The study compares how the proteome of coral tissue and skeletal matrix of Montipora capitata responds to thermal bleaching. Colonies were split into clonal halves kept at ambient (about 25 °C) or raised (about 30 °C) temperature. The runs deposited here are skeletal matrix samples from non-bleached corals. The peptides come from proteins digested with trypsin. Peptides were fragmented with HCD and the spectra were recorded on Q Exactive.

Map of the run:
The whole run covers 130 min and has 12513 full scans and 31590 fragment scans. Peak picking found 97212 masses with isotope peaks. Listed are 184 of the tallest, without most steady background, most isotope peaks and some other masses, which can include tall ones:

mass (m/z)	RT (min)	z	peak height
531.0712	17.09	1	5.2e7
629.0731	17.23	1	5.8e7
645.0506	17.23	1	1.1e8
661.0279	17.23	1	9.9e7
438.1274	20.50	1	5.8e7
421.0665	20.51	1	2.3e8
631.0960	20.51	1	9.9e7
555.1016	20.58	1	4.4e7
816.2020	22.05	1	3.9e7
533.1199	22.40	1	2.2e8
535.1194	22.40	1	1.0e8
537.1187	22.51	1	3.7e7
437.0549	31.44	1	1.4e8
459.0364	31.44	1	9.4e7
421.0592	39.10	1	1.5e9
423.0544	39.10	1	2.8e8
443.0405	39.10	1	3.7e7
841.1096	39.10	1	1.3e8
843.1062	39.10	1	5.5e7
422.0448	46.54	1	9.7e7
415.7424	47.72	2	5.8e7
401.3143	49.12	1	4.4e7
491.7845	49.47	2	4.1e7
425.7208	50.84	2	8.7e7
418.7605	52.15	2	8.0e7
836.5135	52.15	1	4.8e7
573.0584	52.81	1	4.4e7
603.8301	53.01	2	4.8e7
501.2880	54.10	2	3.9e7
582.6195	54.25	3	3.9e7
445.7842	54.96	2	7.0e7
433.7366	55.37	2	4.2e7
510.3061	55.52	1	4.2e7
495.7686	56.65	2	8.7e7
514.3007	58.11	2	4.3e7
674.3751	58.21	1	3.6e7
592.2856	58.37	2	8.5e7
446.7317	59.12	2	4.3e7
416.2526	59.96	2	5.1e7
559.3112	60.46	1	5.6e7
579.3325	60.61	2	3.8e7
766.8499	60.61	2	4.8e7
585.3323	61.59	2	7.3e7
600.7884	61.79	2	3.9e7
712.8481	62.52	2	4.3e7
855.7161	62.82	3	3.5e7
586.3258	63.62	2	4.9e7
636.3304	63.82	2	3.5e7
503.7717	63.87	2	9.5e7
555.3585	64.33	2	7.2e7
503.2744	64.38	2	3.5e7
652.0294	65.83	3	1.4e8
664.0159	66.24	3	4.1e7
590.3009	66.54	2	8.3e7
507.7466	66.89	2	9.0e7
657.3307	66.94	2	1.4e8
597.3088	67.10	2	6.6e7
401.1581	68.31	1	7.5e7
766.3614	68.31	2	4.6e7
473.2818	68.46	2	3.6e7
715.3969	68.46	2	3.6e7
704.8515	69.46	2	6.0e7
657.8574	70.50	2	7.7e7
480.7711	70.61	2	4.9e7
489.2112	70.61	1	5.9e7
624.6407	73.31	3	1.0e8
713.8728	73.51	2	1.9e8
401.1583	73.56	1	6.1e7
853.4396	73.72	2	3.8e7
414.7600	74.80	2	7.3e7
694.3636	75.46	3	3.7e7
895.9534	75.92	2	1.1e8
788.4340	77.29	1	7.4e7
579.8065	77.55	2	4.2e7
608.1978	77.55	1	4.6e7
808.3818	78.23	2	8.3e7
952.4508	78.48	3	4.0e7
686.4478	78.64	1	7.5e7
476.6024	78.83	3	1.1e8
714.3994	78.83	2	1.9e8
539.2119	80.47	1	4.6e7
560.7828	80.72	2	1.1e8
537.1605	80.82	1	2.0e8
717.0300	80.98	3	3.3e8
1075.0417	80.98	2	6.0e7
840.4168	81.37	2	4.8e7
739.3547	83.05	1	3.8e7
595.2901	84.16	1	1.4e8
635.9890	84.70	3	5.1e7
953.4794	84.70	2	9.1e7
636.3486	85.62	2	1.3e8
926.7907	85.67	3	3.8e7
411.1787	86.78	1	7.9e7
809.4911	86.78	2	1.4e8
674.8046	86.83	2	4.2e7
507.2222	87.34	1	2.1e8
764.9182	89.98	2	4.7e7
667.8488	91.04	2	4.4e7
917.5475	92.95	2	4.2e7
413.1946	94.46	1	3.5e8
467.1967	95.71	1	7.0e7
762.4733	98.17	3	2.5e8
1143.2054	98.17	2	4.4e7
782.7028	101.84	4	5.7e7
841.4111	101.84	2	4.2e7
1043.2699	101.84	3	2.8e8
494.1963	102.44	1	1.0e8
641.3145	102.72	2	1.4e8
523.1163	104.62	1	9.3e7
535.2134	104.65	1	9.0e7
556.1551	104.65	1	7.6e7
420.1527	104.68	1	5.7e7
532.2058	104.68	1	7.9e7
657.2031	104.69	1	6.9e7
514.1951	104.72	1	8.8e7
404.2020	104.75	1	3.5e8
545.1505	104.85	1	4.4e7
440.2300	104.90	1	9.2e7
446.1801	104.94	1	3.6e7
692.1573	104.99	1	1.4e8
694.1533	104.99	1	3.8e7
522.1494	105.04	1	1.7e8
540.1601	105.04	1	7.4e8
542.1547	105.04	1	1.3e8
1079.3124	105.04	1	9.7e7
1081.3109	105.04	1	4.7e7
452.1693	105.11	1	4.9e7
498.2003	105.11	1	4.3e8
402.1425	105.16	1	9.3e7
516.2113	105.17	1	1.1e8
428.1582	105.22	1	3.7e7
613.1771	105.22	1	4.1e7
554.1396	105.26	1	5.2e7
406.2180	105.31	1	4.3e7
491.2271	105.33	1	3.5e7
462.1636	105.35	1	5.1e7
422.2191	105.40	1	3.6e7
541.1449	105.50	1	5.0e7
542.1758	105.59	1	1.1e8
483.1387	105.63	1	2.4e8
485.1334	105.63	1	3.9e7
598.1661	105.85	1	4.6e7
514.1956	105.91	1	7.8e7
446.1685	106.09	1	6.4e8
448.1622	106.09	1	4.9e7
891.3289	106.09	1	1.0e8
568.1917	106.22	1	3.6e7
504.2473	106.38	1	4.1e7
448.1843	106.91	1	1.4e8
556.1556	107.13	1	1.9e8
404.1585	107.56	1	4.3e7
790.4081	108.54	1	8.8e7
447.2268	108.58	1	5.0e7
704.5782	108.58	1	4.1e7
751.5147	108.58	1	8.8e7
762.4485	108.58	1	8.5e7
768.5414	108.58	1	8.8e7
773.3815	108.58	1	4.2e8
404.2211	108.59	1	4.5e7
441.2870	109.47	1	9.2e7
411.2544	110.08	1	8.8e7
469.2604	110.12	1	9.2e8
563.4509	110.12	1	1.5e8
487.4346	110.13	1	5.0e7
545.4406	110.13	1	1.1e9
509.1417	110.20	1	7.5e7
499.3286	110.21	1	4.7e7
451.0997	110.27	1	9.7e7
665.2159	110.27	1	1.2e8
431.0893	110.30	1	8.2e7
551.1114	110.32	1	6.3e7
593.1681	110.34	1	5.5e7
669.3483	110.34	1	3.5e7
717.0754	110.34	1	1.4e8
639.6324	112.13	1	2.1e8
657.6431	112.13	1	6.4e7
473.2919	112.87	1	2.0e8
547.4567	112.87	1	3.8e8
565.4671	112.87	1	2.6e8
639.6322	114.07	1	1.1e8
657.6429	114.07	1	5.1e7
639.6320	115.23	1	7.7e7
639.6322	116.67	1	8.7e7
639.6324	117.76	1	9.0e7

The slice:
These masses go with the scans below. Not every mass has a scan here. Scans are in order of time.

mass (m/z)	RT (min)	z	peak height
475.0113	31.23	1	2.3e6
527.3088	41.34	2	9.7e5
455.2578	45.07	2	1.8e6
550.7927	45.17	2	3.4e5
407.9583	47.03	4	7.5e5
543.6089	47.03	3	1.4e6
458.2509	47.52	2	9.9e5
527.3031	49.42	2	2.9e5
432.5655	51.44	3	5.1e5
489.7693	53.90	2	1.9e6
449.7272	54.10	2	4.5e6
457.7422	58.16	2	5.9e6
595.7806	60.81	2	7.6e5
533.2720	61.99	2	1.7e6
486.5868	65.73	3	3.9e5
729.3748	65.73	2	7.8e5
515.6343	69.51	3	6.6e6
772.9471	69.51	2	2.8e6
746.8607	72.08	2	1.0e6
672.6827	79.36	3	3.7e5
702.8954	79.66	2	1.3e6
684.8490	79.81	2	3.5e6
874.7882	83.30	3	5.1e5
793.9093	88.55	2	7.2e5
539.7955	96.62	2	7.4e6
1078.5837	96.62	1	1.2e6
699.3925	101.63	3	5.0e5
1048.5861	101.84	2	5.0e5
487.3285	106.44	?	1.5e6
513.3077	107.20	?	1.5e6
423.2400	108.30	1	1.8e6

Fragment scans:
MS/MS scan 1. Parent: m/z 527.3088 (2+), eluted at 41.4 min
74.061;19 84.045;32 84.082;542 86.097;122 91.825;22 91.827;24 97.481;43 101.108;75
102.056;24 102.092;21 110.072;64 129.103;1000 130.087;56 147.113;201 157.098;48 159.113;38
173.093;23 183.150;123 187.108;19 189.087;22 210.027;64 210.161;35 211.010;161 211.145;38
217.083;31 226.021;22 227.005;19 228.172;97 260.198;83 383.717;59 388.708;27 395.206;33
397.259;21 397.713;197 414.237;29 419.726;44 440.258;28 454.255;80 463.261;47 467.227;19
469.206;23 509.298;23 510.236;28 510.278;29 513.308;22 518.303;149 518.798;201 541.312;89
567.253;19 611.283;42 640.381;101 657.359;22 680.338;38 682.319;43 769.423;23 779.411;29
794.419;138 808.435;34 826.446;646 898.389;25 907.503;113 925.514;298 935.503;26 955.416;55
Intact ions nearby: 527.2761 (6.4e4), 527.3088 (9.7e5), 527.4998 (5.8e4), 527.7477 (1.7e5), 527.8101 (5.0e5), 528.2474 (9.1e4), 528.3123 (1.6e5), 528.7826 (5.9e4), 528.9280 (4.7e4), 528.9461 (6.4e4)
Matched peaks: 84.045 imm E-H2O; 84.082 imm K-NH3; 86.097 imm L/I; 101.108 a1; 102.056 imm E; 110.072 imm H; 129.103 y1-H2O; 130.087 y1-NH3; 147.113 y1; 157.098 internal VG; 210.161 b2-H2O; 211.145 b2-NH3; 228.172 b2; 260.198 y2; 388.708 b8-H2O 2+; 395.206 internal GSHL; 397.259 y3; 397.713 b8 2+; 414.237 b4; 454.255 b9 2+; 463.261 y9 2+; 513.308 b5; 518.303 precursor-H2O 2+; 518.798 precursor-NH3 2+; 541.312 y5; 640.381 y6; 657.359 b7; 769.423 y7; 794.419 b8; 808.435 y8-H2O; 826.446 y8; 907.503 b9; 925.514 y9
Match: KVGEVGSHLK, probability 99%

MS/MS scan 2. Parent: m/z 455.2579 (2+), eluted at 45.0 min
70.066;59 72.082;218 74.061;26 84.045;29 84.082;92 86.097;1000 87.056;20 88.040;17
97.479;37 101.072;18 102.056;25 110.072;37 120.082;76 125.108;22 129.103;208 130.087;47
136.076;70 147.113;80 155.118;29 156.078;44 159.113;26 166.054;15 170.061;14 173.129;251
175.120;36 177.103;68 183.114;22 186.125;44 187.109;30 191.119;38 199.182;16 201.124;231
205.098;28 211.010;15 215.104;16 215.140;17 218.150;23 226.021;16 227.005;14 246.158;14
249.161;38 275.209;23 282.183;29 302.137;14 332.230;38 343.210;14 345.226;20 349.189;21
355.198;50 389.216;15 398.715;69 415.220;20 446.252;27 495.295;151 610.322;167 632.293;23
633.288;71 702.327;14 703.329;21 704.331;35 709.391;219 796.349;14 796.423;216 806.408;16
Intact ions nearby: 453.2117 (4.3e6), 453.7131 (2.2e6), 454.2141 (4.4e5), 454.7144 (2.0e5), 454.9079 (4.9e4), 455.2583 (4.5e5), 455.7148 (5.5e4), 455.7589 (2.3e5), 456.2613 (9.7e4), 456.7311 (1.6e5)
Matched peaks: 72.082 imm V; 84.082 imm K-NH3; 86.097 imm L/I; 88.040 imm D; 129.103 y1-H2O; 130.087 y1-NH3; 136.076 imm Y; 147.113 y1; 159.113 internal SV-CO; 173.129 a2; 183.114 b2-H2O; 186.125 internal GK; 187.109 internal SV; 201.124 b2; 215.104 internal VD; 275.209 y2; 282.183 b3-H2O; 302.137 internal SVD; 332.230 y3; 349.189 internal YGK; 355.198 y6 2+; 398.715 y7 2+; 415.220 b4; 446.252 precursor-H2O 2+; 495.295 y4; 610.322 y5; 709.391 y6; 796.423 y7
Match: LSVDYGKK, probability 98%

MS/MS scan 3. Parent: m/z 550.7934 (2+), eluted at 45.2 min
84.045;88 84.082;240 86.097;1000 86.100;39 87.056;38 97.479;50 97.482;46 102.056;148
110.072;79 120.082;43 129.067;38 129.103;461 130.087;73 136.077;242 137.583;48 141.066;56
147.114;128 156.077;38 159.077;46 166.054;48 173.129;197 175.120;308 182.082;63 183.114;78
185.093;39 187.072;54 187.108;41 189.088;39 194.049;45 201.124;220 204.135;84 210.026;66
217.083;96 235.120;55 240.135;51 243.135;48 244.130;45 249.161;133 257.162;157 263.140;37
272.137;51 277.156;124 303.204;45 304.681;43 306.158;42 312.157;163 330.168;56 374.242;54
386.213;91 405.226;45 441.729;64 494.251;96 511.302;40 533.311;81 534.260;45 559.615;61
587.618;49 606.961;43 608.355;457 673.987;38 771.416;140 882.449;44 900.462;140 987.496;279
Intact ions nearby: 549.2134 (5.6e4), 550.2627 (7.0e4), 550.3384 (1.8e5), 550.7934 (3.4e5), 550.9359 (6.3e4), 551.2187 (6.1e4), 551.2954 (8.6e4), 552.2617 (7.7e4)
Matched peaks: 84.045 imm E-H2O; 84.082 imm K-NH3; 86.097 imm L/I; 102.056 imm E; 110.072 imm H; 129.103 y1-H2O; 130.087 y1-NH3; 136.077 imm Y; 147.114 y1; 173.129 a2; 183.114 b2-H2O; 187.108 y2-NH3; 189.088 internal SE-CO; 201.124 b2; 204.135 y2; 217.083 internal SE; 235.120 internal PH; 303.204 y3; 304.681 y6 2+; 306.158 internal PHA; 312.157 b3-H2O; 330.168 b3; 374.242 y4; 386.213 y7 2+; 405.226 internal PHAV; 441.729 y8-H2O 2+; 494.251 y9 2+; 511.302 y5; 608.355 y6; 771.416 y7; 882.449 y8-H2O; 900.462 y8; 987.496 y9
Match: ISEYPHAVGK, probability 99%

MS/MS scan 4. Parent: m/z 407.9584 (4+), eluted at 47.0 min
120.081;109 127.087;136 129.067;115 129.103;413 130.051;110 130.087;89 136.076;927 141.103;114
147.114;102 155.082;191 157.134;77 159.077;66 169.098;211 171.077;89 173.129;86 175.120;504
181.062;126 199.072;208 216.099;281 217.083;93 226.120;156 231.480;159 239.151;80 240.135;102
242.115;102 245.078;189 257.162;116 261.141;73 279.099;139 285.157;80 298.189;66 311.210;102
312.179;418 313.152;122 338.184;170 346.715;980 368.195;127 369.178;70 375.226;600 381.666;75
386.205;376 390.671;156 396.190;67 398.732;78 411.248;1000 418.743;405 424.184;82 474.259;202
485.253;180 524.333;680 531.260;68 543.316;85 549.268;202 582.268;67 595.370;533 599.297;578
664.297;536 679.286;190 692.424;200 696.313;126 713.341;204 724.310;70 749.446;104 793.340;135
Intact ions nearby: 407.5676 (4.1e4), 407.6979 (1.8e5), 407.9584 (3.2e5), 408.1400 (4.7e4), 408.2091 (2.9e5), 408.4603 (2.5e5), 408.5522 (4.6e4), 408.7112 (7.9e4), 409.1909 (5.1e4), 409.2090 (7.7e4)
Matched peaks: 127.087 internal GP-CO; 136.076 imm Y; 141.103 internal PA-CO; 155.082 internal GP; 169.098 internal PA; 175.120 y1; 199.072 internal ES-H2O; 217.083 internal ES; 226.120 internal GPA; 231.480 y6 3+; 239.151 b2-H2O; 240.135 b2-NH3; 242.115 internal SGP; 245.078 internal DE; 257.162 b2; 279.099 internal YD; 298.189 y5 2+; 312.179 y2; 313.152 internal SGPA; 346.715 y6 2+; 368.195 b3-H2O; 369.178 b3-NH3; 375.226 y7 2+; 386.205 b3; 411.248 y3; 418.743 y8 2+; 474.259 y9-H2O 2+; 524.333 y4; 531.260 b4-H2O; 549.268 b4; 595.370 y5; 664.297 b5; 692.424 y6; 749.446 y7; 793.340 b6
Match: KQEYDESGPAIVHR, probability 99%

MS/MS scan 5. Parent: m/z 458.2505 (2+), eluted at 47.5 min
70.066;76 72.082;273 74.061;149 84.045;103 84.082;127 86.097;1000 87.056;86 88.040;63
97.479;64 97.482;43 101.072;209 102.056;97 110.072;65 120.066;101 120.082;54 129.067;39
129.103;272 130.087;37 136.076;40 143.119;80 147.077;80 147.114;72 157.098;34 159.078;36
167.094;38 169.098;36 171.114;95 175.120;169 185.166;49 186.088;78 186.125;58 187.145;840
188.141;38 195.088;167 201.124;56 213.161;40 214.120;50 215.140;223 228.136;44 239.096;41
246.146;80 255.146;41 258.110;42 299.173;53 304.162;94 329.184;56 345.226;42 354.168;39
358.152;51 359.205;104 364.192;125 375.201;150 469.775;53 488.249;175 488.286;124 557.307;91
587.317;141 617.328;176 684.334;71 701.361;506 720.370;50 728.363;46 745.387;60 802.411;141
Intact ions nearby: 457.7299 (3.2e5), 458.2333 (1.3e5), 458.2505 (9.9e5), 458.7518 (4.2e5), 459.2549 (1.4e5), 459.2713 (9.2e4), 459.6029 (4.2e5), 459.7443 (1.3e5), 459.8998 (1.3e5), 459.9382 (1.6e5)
Matched peaks: 70.066 imm P; 72.082 imm V; 74.061 a1; 84.045 imm E-H2O; 86.097 imm L/I; 87.056 imm N; 102.056 imm E; 175.120 y1; 186.125 internal NV-CO; 187.145 a2; 214.120 internal NV; 215.140 b2; 228.136 internal LN; 255.146 y2-NH3; 329.184 b3; 359.205 y3; 488.249 y4; 587.317 y5; 684.334 y6-NH3; 701.361 y6
Match: TLNVESPR, probability 90%
Probably mixed in: LGQELAER (2+, m/z 458.25): 171.114 b2; 299.173 b3; 304.162 y2; 375.201 y3; 488.286 y4; 617.328 y5; 745.387 y6; 802.411 y7

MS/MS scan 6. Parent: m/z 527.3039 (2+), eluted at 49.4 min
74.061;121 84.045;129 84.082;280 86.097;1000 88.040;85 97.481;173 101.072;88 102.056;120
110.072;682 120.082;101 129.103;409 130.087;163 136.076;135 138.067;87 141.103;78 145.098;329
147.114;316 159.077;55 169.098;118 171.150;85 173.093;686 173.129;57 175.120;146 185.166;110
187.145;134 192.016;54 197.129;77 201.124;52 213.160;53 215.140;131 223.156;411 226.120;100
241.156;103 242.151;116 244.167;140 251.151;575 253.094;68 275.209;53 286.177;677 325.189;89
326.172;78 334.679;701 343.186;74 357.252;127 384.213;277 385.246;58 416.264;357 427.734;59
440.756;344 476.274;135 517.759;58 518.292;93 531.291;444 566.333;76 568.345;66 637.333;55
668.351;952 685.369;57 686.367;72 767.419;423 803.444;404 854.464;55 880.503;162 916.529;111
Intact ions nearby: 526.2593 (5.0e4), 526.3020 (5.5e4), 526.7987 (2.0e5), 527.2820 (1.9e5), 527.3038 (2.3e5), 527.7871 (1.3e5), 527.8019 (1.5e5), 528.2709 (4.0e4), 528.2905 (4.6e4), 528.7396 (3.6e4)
Matched peaks: 84.045 imm E-H2O; 84.082 imm K-NH3; 86.097 imm L/I; 102.056 imm E; 110.072 imm H; 129.103 y1-H2O; 130.087 y1-NH3; 147.114 y1; 223.156 a2; 251.151 b2; 275.209 y2; 518.292 precursor-H2O 2+; 803.444 y6; 916.529 y7
Match: HLWEVNKK, probability 45%

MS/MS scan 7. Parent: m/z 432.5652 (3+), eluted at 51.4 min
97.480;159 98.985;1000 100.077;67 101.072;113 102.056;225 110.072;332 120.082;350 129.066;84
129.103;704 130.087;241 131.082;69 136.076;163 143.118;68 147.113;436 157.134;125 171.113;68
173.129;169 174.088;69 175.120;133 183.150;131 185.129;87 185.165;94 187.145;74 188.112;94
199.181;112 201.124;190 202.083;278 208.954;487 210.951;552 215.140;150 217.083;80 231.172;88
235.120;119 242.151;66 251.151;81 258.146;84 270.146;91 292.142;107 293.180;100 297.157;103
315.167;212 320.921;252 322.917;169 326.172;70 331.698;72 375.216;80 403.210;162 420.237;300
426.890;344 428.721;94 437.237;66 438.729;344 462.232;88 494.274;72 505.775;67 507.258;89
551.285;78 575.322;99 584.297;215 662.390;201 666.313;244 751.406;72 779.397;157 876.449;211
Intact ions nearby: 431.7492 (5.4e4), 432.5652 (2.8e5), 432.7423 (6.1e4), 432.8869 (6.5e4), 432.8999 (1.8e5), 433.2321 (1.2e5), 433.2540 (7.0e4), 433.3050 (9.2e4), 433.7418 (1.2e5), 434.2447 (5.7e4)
Matched peaks: 101.072 imm Q; 102.056 imm E; 110.072 imm H; 120.082 imm F; 129.103 y1-H2O; 130.087 y1-NH3; 147.113 y1; 258.146 y2-H2O; 292.142 internal GPH; 326.172 internal PLD; 403.210 b4-NH3; 420.237 b4; 426.890 precursor-NH3 3+; 428.721 b8-NH3 2+; 437.237 b8 2+; 438.729 y7 2+; 507.258 y8 2+; 551.285 y4; 584.297 y10 2+; 666.313 y5; 779.397 y6; 876.449 y7
Match: KGPHPLDQFEK, probability 99%

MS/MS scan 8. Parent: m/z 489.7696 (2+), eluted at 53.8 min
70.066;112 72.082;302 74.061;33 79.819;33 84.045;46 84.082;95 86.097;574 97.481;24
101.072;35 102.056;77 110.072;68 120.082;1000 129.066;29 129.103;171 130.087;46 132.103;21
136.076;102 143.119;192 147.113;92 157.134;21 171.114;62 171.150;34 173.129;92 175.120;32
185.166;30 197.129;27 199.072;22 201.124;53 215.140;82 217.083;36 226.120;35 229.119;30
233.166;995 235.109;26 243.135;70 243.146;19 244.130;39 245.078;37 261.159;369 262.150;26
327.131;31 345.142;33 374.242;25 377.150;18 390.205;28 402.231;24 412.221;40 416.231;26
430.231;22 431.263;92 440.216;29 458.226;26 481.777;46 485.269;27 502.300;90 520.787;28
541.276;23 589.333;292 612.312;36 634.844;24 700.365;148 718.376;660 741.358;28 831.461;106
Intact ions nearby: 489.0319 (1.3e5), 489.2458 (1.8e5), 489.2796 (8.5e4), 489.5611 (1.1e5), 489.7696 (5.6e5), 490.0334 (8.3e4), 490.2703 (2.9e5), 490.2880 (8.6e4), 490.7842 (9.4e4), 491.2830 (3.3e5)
Matched peaks: 84.045 imm E-H2O; 84.082 imm K-NH3; 86.097 imm L/I; 101.072 internal AG-CO; 102.056 imm E; 120.082 imm F; 129.066 internal AG; 129.103 y1-H2O; 130.087 y1-NH3; 143.119 internal GI-CO; 147.113 y1; 171.114 internal GI; 199.072 internal ES-H2O; 215.140 internal LE-CO; 217.083 internal ES; 233.166 a2; 243.135 internal LE; 243.146 y2-H2O; 244.130 y2-NH3; 261.159 b2; 345.142 internal ESAG; 374.242 y3; 390.205 b3; 416.231 y8 2+; 431.263 y4; 485.269 y5-NH3; 502.300 y5; 589.333 y6; 700.365 b7-H2O; 718.376 b7; 831.461 y8
Match: FLESAGINK, probability 99%

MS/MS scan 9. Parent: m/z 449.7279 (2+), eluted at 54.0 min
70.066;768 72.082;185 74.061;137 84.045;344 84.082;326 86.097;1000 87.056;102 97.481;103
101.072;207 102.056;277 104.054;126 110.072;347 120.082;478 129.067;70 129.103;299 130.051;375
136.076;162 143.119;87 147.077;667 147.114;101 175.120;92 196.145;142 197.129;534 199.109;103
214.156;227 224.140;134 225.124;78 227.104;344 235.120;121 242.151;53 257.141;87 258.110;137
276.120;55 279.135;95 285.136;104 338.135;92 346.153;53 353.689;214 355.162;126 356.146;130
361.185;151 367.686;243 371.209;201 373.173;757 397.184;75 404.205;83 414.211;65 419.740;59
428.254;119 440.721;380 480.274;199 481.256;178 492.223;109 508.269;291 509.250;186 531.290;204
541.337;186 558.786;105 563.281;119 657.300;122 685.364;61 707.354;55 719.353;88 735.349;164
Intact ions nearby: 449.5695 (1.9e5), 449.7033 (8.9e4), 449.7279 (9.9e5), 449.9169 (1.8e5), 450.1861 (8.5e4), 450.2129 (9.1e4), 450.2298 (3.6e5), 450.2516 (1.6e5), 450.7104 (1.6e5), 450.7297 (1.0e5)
Matched peaks: 70.066 imm P; 84.045 imm E-H2O; 86.097 imm L/I; 101.072 a1; 102.056 imm E; 110.072 imm H; 120.082 imm F; 129.067 y1-H2O; 130.051 y1-NH3; 147.077 y1; 199.109 internal PE-CO; 214.156 a2; 224.140 b2-H2O; 225.124 b2-NH3; 227.104 internal PE; 235.120 internal HP; 242.151 b2; 257.141 internal FH-CO; 258.110 y2-H2O; 276.120 y2; 285.136 internal FH; 355.162 y3-H2O; 356.146 y3-NH3; 367.686 b6-H2O 2+; 371.209 b3-H2O; 373.173 y3; 440.721 precursor-H2O 2+; 492.223 y4-H2O; 508.269 b4-H2O; 509.250 b4-NH3; 657.300 y5; 735.349 b6-NH3
Match: QLFHPEQ, probability 95%

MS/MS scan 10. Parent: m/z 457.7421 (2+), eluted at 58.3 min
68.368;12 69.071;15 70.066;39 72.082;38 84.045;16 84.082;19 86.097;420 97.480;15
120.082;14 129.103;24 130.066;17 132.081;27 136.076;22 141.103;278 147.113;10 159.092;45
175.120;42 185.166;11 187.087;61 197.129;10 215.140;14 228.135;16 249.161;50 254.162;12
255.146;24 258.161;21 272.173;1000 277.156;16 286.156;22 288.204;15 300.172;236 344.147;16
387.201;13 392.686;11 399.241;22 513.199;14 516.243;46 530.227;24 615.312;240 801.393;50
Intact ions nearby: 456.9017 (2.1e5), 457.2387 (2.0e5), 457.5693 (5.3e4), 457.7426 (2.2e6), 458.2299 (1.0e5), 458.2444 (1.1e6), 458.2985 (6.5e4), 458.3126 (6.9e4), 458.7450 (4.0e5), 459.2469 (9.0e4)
Matched peaks: 70.066 imm P; 86.097 imm L/I; 159.092 imm W; 175.120 y1; 254.162 y2-H2O; 255.146 y2-NH3; 272.173 y2; 300.172 b2; 344.147 internal DLD; 387.201 y3; 392.686 y6-NH3 2+; 530.227 internal WDLD; 615.312 y5; 801.393 y6
Match: IWDLDPR, probability 98%

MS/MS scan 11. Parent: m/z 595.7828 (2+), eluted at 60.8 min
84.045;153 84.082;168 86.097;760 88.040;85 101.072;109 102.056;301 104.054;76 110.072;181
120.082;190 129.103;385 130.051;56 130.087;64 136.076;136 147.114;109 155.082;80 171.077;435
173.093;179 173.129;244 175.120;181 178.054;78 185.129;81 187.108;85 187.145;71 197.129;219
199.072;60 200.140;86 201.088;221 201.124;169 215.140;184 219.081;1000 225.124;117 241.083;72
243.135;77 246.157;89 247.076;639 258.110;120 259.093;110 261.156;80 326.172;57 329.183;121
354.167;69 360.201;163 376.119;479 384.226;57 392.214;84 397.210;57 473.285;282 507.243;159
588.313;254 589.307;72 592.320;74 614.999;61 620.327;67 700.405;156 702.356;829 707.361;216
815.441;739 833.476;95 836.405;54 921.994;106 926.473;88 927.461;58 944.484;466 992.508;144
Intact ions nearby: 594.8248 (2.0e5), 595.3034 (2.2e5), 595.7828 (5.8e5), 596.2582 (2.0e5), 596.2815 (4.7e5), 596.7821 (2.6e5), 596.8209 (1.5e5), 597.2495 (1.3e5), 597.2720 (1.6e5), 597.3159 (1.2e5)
Matched peaks: 84.045 imm E-H2O; 86.097 imm L/I; 88.040 a1; 102.056 imm E; 104.054 imm M; 175.120 y1; 215.140 internal EL-CO; 219.081 a2; 225.124 internal EL-H2O; 243.135 internal EL; 246.157 y2; 247.076 b2; 360.201 y3; 376.119 b3; 473.285 y4; 588.313 y5; 702.356 y6; 815.441 y7; 926.473 y8-H2O; 927.461 y8-NH3; 944.484 y8
Match: DMELNDLNAR, probability 99%

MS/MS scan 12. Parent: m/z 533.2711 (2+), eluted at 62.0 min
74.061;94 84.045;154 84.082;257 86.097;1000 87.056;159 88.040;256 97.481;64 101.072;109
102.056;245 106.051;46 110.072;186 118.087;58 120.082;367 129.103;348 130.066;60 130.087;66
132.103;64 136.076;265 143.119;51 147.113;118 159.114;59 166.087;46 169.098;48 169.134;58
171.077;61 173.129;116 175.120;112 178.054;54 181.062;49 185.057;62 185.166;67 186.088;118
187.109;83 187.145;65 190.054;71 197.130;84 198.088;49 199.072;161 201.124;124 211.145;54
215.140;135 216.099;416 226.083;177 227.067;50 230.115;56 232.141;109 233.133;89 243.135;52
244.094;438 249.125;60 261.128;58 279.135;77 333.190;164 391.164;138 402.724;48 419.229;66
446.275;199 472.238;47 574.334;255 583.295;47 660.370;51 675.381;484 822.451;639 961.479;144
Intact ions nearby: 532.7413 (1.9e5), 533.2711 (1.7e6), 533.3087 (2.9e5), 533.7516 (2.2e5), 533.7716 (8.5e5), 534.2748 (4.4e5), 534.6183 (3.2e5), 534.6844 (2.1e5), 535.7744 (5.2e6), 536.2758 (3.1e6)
Matched peaks: 74.061 imm T; 84.045 imm E-H2O; 86.097 imm L/I; 87.056 a1; 101.072 imm Q; 102.056 imm E; 120.082 imm F; 175.120 y1; 187.145 internal LT-CO; 197.130 internal LT-H2O; 215.140 internal LT; 216.099 a2; 226.083 b2-H2O; 227.067 b2-NH3; 230.115 internal TQ; 232.141 y2; 244.094 b2; 249.125 internal FT; 333.190 y3; 391.164 b3; 402.724 y7-H2O 2+; 446.275 y4; 574.334 y5; 675.381 y6; 822.451 y7
Match: NEFTQLTGR, probability 99%

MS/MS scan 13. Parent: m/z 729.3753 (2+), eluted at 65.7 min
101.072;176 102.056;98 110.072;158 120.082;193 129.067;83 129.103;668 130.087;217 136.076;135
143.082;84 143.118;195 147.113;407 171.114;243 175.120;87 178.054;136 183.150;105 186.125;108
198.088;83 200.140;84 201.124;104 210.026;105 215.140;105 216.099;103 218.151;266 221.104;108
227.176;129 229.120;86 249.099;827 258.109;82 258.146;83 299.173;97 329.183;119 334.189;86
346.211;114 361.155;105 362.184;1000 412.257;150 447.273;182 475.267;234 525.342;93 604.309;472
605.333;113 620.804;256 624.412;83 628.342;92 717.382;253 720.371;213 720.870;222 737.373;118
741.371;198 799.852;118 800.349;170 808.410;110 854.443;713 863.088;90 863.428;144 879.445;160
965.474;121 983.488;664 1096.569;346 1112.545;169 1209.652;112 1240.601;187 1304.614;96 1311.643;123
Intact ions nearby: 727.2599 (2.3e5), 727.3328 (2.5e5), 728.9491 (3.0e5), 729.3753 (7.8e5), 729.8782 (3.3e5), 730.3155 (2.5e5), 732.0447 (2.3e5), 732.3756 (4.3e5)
Matched peaks: 101.072 imm Q; 102.056 imm E; 110.072 imm H; 129.103 y1-H2O; 130.087 y1-NH3; 147.113 y1; 200.140 y2-H2O; 201.124 y2-NH3; 218.151 y2; 221.104 a2; 227.176 internal LL; 249.099 b2; 258.109 internal EQ; 329.183 y3-NH3; 334.189 a3; 346.211 y3; 362.184 b3; 447.273 a4; 475.267 b4; 604.309 b5; 605.333 y10 2+; 620.804 b10 2+; 717.382 y6; 720.371 precursor-H2O 2+; 720.870 precursor-NH3 2+; 741.371 b6; 1096.569 y9; 1112.545 b9; 1209.652 y10; 1240.601 b10; 1311.643 b11
Match: (pyro)-QHLLEHLEEQAK, probability 99%

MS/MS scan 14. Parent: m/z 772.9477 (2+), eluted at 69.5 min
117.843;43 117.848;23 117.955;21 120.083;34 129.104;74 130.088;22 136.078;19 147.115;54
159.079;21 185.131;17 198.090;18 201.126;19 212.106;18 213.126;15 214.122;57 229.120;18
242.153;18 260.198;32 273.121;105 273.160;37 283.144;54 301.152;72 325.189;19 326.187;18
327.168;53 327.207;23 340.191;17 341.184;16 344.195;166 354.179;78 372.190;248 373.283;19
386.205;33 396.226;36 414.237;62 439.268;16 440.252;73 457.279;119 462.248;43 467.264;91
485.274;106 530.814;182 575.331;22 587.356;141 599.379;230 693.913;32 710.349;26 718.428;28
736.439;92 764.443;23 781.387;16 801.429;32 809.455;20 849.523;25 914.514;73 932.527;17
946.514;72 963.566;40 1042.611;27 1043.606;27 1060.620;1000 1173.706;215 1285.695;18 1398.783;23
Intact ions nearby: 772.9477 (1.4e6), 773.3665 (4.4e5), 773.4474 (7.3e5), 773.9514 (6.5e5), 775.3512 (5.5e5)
Matched peaks: 129.104 y1-H2O; 130.088 y1-NH3; 147.115 y1; 159.079 b2; 198.090 b3-H2O; 212.106 internal PN; 214.122 internal GGV; 260.198 y2; 273.121 b4; 301.152 internal SGGV; 325.189 internal LPN; 344.195 a5; 354.179 b5-H2O; 372.190 b5; 373.283 y3; 457.279 a6; 462.248 internal PNIH; 467.264 b6-H2O; 485.274 b6; 530.814 y9 2+; 587.356 y10 2+; 599.379 y5; 693.913 y13 2+; 718.428 y6-H2O; 736.439 y6; 809.455 b9; 849.523 y7; 946.514 b10; 963.566 y8; 1042.611 y9-H2O; 1043.606 y9-H2O isotope; 1060.620 y9; 1173.706 y10; 1285.695 b13; 1398.783 b14
Match: ASGGVLPNIHPELLK, probability 99%

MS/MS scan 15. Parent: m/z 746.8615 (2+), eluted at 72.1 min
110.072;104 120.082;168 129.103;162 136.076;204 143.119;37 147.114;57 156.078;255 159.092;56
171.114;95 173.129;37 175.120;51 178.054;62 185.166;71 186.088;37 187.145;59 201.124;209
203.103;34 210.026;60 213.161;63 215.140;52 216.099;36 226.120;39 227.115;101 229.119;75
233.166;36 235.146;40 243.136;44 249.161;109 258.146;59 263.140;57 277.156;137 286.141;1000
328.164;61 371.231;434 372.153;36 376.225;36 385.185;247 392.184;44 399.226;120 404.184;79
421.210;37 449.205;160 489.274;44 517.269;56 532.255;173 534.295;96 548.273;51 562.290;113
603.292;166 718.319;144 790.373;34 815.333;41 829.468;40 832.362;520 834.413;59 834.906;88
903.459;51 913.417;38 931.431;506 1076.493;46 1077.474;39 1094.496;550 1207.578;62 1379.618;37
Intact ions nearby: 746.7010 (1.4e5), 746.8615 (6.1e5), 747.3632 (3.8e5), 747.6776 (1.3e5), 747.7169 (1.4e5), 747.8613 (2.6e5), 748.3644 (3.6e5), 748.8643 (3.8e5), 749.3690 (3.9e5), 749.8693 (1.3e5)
Matched peaks: 110.072 imm H; 120.082 imm F; 136.076 imm Y; 143.119 a2; 156.078 y1; 171.114 b2; 201.124 internal DI-CO; 227.115 y2; 229.119 internal DI; 235.146 internal YV-CO; 249.161 internal IY-CO; 258.146 a3; 263.140 internal YV; 277.156 internal IY; 286.141 b3; 328.164 y3; 371.231 a4; 376.225 internal IYV; 385.185 y4; 392.184 internal DIY; 399.226 b4; 449.205 internal GDIY; 532.255 y5; 534.295 a5; 562.290 b5; 603.292 y6; 718.319 y7; 815.333 y8-NH3; 832.362 y8; 913.417 y9-H2O; 931.431 y9; 1076.493 y10-H2O; 1077.474 y10-NH3; 1094.496 y10; 1207.578 y11; 1379.618 y13
Match: LGDIYVNDAFGTAH, probability 99%

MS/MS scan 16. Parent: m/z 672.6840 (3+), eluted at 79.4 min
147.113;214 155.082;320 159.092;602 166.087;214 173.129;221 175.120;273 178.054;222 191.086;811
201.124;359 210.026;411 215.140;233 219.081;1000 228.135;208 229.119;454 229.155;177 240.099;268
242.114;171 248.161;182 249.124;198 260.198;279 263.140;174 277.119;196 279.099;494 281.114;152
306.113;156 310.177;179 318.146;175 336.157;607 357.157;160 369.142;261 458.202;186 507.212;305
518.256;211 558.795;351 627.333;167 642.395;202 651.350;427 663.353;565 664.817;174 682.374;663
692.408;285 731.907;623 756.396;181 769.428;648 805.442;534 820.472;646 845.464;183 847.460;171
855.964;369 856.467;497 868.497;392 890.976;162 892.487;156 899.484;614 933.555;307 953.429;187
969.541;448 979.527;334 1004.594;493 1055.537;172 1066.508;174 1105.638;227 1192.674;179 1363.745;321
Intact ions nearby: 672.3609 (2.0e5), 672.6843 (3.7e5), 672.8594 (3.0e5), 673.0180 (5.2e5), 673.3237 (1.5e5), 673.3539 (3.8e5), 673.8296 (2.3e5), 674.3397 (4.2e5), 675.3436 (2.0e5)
Matched peaks: 175.120 y1; 242.114 b3-CH4SO; 306.113 b3; 651.350 precursor-CH4SO 3+; 682.374 y12 2+; 692.408 y5; 731.907 y13 2+; 805.442 y14 2+; 820.472 y6; 847.460 y15-NH3 2+; 855.964 y15 2+; 856.467 y15 2+ isotope; 933.555 y7; 1004.594 y8; 1105.638 y9; 1192.674 y10; 1363.745 y12
Match: M(ox)SATFVGNSTAIQELFKR, probability 95%

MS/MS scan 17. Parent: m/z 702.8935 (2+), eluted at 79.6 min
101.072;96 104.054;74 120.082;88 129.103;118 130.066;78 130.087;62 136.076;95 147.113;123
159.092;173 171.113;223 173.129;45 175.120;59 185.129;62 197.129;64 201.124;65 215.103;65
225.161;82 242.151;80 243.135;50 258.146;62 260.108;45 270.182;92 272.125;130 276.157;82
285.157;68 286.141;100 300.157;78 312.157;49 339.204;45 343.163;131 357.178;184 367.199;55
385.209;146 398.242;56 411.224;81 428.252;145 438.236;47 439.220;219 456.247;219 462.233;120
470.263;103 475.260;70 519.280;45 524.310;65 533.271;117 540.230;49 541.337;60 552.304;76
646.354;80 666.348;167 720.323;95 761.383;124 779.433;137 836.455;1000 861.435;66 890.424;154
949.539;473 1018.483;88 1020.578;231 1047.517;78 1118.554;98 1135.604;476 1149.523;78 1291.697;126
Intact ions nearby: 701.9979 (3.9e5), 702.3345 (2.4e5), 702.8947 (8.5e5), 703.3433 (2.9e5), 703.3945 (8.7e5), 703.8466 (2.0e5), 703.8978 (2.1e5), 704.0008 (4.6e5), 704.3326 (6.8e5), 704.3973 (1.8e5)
Matched peaks: 129.103 y1-H2O; 130.087 y1-NH3; 136.076 imm Y; 147.113 y1; 171.113 b2; 185.129 internal AL; 215.103 internal VD; 242.151 internal ALG; 258.146 y2-H2O; 270.182 b3; 272.125 internal GVD; 276.157 y2; 285.157 internal GLN; 286.141 internal VDA; 300.157 internal DAL; 343.163 internal GVDA; 357.178 internal DALG; 367.199 b4-H2O; 385.209 b4; 398.242 internal LGLN; 428.252 a5; 438.236 b5-H2O; 439.220 y3; 456.247 b5; 552.304 y4; 646.354 y12 2+; 666.348 y5; 779.433 y6; 836.455 y7; 949.539 y8; 1020.578 y9; 1135.604 y10; 1291.697 y12
Match: LGVDALGLNIYEK, probability 99%

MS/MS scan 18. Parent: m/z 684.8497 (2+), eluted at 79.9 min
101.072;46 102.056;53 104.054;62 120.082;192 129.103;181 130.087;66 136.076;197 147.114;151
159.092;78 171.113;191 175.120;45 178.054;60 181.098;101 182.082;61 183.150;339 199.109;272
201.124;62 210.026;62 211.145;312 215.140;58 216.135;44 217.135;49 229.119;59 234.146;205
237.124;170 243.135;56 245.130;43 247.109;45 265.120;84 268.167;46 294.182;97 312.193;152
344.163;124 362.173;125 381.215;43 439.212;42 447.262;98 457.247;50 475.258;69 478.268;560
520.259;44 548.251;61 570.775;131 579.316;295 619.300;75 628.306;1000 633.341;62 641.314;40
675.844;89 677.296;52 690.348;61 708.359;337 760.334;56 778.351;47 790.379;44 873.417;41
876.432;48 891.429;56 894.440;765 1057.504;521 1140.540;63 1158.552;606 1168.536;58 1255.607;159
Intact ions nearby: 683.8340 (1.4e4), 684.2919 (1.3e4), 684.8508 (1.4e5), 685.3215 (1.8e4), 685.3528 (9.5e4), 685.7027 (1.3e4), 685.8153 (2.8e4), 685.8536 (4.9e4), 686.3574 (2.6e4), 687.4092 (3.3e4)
Matched peaks: 102.056 imm E; 120.082 imm F; 129.103 y1-H2O; 130.087 y1-NH3; 136.076 imm Y; 147.114 y1; 159.092 imm W; 171.113 internal PT-CO; 181.098 internal PT-H2O; 183.150 a2; 199.109 internal PT; 211.145 b2; 216.135 y2-H2O; 217.135 internal PF-CO; 234.146 y2; 237.124 internal TY-CO; 245.130 internal PF; 247.109 internal TY-H2O; 265.120 internal TY; 294.182 b3-H2O; 312.193 b3; 344.163 internal PTY-H2O; 362.173 internal PTY; 381.215 y3; 439.212 y7-NH3 2+; 447.262 a4; 457.247 b4-H2O; 475.258 b4; 478.268 y4; 548.251 internal PTYW; 570.775 y9-H2O 2+; 579.316 y5; 619.300 y10-H2O 2+; 628.306 y10 2+; 675.844 precursor-H2O 2+; 677.296 internal PTYWE; 690.348 y6-H2O; 708.359 y6; 790.379 b6; 873.417 b7-H2O; 876.432 y7-H2O; 891.429 b7; 894.440 y7; 1057.504 y8; 1140.540 y9-H2O; 1158.552 y9; 1255.607 y10
Match: LPTYWETPFSK, probability 99%

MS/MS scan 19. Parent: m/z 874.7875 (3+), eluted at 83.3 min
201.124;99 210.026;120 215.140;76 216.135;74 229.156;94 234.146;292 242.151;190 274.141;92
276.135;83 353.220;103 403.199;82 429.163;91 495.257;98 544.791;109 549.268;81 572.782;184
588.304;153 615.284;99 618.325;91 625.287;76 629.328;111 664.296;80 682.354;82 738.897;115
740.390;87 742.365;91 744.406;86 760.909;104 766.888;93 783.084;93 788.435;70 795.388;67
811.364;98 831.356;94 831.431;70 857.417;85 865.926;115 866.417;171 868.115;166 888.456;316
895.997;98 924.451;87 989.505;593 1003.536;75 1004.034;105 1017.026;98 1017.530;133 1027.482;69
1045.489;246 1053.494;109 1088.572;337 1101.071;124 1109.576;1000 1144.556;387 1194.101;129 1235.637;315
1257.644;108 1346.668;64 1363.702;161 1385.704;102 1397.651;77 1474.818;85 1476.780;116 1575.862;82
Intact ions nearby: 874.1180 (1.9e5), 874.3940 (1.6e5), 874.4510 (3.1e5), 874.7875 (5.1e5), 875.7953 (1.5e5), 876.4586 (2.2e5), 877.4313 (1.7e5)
Matched peaks: -
Match: no peptide assigned

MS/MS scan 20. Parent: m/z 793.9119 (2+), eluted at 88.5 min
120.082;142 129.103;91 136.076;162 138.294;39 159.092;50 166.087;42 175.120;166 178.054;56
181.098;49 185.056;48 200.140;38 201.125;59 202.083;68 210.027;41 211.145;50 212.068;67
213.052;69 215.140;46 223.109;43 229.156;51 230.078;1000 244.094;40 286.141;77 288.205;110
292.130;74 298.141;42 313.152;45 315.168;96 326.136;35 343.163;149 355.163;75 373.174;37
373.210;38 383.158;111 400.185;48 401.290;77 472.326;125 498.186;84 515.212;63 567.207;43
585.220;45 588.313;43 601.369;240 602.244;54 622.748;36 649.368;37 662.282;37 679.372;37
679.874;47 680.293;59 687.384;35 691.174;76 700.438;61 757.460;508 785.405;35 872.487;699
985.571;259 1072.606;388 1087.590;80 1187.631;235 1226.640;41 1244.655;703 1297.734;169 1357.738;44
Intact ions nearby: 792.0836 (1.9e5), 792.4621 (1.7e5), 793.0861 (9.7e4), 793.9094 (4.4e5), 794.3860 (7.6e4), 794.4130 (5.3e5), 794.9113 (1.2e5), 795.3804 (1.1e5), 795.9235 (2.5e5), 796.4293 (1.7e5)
Matched peaks: 175.120 y1; 201.125 internal SL; 202.083 a2; 212.068 b2-H2O; 213.052 b2-NH3; 230.078 b2; 286.141 internal LGD; 288.205 y2; 315.168 a3; 326.136 b3-NH3; 343.163 b3; 373.174 internal LGDS; 383.158 b4-NH3; 400.185 b4; 401.290 y3; 472.326 y4; 498.186 b5-NH3; 515.212 b5; 585.220 b6-NH3; 601.369 y5; 602.244 b6; 679.372 y13 2+; 679.874 y13 2+ isotope; 700.438 y6; 757.460 y7; 872.487 y8; 985.571 y9; 1072.606 y10; 1187.631 y11; 1226.640 y12-H2O; 1244.655 y12; 1357.738 y13
Match: DNLGDSLDGVEALIR, probability 99%

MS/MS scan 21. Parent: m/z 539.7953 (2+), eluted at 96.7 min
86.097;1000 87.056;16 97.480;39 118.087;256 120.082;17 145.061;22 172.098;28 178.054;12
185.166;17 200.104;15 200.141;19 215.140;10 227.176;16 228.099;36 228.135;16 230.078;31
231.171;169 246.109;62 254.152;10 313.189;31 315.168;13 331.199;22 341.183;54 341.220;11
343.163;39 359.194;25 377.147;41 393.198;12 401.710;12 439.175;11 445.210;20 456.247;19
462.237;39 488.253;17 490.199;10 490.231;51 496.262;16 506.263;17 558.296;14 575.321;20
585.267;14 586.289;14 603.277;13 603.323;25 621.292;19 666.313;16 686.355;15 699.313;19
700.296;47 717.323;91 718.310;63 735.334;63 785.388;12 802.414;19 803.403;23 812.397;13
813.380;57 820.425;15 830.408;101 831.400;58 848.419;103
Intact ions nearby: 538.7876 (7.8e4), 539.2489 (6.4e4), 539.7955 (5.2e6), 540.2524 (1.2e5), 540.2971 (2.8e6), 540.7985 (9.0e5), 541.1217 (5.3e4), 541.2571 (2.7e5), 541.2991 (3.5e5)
Matched peaks: 86.097 imm L/I; 87.056 imm N; 118.087 y1; 120.082 imm F; 145.061 b2; 200.141 internal NI-CO; 215.140 internal TI; 227.176 internal IL; 228.099 b3-H2O; 228.135 internal NI; 230.078 internal DN; 231.171 y2; 246.109 b3; 331.199 a4; 341.183 b4-H2O; 341.220 internal NIL; 343.163 internal DNI; 359.194 b4; 377.147 internal FDN; 456.247 internal DNIL; 488.253 b5-H2O; 490.231 internal IFDN; 506.263 b5; 603.277 b6-H2O; 621.292 b6; 717.323 b7-H2O; 718.310 b7-NH3; 735.334 b7; 820.425 a8; 830.408 b8-H2O; 831.400 b8-NH3; 848.419 b8
Match: SGTIFDNILV, probability 99%

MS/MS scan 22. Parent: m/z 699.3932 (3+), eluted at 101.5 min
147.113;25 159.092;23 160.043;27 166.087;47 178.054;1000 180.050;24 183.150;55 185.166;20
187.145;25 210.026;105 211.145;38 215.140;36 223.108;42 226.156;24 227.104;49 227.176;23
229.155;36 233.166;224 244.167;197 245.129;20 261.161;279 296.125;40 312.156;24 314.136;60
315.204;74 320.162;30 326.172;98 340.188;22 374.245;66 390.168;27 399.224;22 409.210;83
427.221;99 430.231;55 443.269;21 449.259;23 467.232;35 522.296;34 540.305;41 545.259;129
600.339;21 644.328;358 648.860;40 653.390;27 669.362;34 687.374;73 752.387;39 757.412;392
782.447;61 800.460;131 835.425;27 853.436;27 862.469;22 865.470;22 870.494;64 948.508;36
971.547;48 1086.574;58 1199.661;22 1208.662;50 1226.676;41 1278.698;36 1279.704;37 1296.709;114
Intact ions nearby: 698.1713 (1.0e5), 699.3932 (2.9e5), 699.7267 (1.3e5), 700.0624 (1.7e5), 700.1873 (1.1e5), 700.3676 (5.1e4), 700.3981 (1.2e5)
Matched peaks: 147.113 y1; 183.150 internal LP-CO; 187.145 internal TL-CO; 211.145 internal LP; 215.140 internal TL; 226.156 y2-H2O; 227.104 internal PE; 227.176 internal IL; 233.166 a2; 244.167 y2; 261.161 b2; 296.125 internal PES-H2O; 314.136 internal PES; 315.204 y3; 326.172 internal PLD; 340.188 internal LPE; 374.245 b3; 427.221 internal LPES; 430.231 y4; 540.305 internal PLDTL; 545.259 y5; 600.339 b5; 644.328 y6; 648.860 y12 2+; 653.390 internal PLDTLL; 669.362 b6-H2O; 687.374 b6; 757.412 y7; 782.447 b7-H2O; 800.460 b7; 870.494 y8; 971.547 y9; 1086.574 y10; 1199.661 y11; 1208.662 b11-H2O; 1226.676 b11; 1278.698 y12-H2O; 1279.704 y12-H2O isotope; 1296.709 y12
Match: FILPESLPLDTLLVDDAPK, probability 99%

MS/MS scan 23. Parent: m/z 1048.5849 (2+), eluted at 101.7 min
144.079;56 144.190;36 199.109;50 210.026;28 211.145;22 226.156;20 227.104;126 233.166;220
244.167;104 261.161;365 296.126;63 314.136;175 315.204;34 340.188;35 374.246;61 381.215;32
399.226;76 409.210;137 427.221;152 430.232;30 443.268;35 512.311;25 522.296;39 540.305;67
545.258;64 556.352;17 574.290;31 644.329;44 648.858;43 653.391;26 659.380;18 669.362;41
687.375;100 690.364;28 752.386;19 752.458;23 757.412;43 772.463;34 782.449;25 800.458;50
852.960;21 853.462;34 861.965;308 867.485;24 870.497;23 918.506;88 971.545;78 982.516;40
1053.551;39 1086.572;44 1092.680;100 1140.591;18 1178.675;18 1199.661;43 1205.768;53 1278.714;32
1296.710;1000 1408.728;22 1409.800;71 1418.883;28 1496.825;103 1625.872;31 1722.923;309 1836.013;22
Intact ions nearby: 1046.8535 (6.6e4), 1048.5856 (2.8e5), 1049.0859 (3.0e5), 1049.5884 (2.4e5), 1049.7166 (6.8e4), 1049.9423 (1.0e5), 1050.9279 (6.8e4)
The same neutral mass as scan 22, in a different charge state and at about the same time. Recurring here: that scan's y6, y7, y8, y9, y10, y11, y12 and y12 2+.
Matched peaks: 199.109 internal PE-CO; 211.145 internal LP; 226.156 y2-H2O; 227.104 internal PE; 233.166 a2; 244.167 y2; 261.161 b2; 296.126 internal PES-H2O; 314.136 internal PES; 315.204 y3; 340.188 internal LPE; 374.246 b3; 427.221 internal LPES; 430.232 y4; 540.305 internal PLDTL; 545.258 y5; 644.329 y6; 648.858 y12 2+; 653.391 internal PLDTLL; 659.380 a6; 669.362 b6-H2O; 687.375 b6; 757.412 y7; 772.463 a7; 782.449 b7-H2O; 800.458 b7; 852.960 y16-H2O 2+; 853.462 y16-H2O 2+ isotope; 861.965 y16 2+; 870.497 y8; 918.506 y17 2+; 971.545 y9; 1086.572 y10; 1199.661 y11; 1296.710 y12; 1409.800 y13; 1496.825 y14; 1625.872 y15; 1722.923 y16; 1836.013 y17
Match: FILPESLPLDTLLVDDAPK, probability 99%

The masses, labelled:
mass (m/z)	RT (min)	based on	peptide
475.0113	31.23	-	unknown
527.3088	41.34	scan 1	KVGEVGSHLK
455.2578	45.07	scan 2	LSVDYGKK
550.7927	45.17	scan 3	ISEYPHAVGK
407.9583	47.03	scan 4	KQEYDESGPAIVHR
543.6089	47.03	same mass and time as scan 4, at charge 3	KQEYDESGPAIVHR
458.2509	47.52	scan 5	TLNVESPR
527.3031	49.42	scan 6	HLWEVNKK (only a guess)
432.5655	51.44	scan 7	KGPHPLDQFEK
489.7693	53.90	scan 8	FLESAGINK
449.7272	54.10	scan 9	QLFHPEQ
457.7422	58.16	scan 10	IWDLDPR
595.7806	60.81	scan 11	DMELNDLNAR
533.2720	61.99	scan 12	NEFTQLTGR
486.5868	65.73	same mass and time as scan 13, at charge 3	(pyro)-QHLLEHLEEQAK
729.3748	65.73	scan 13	(pyro)-QHLLEHLEEQAK
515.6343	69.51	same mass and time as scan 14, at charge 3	ASGGVLPNIHPELLK
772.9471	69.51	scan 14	ASGGVLPNIHPELLK
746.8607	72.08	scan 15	LGDIYVNDAFGTAH
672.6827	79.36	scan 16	M(ox)SATFVGNSTAIQELFKR
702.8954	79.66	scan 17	LGVDALGLNIYEK
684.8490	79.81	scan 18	LPTYWETPFSK
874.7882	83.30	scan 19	unknown
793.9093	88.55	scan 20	DNLGDSLDGVEALIR
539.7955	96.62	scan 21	SGTIFDNILV
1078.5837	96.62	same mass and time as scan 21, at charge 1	SGTIFDNILV
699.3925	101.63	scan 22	FILPESLPLDTLLVDDAPK
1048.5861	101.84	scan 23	FILPESLPLDTLLVDDAPK
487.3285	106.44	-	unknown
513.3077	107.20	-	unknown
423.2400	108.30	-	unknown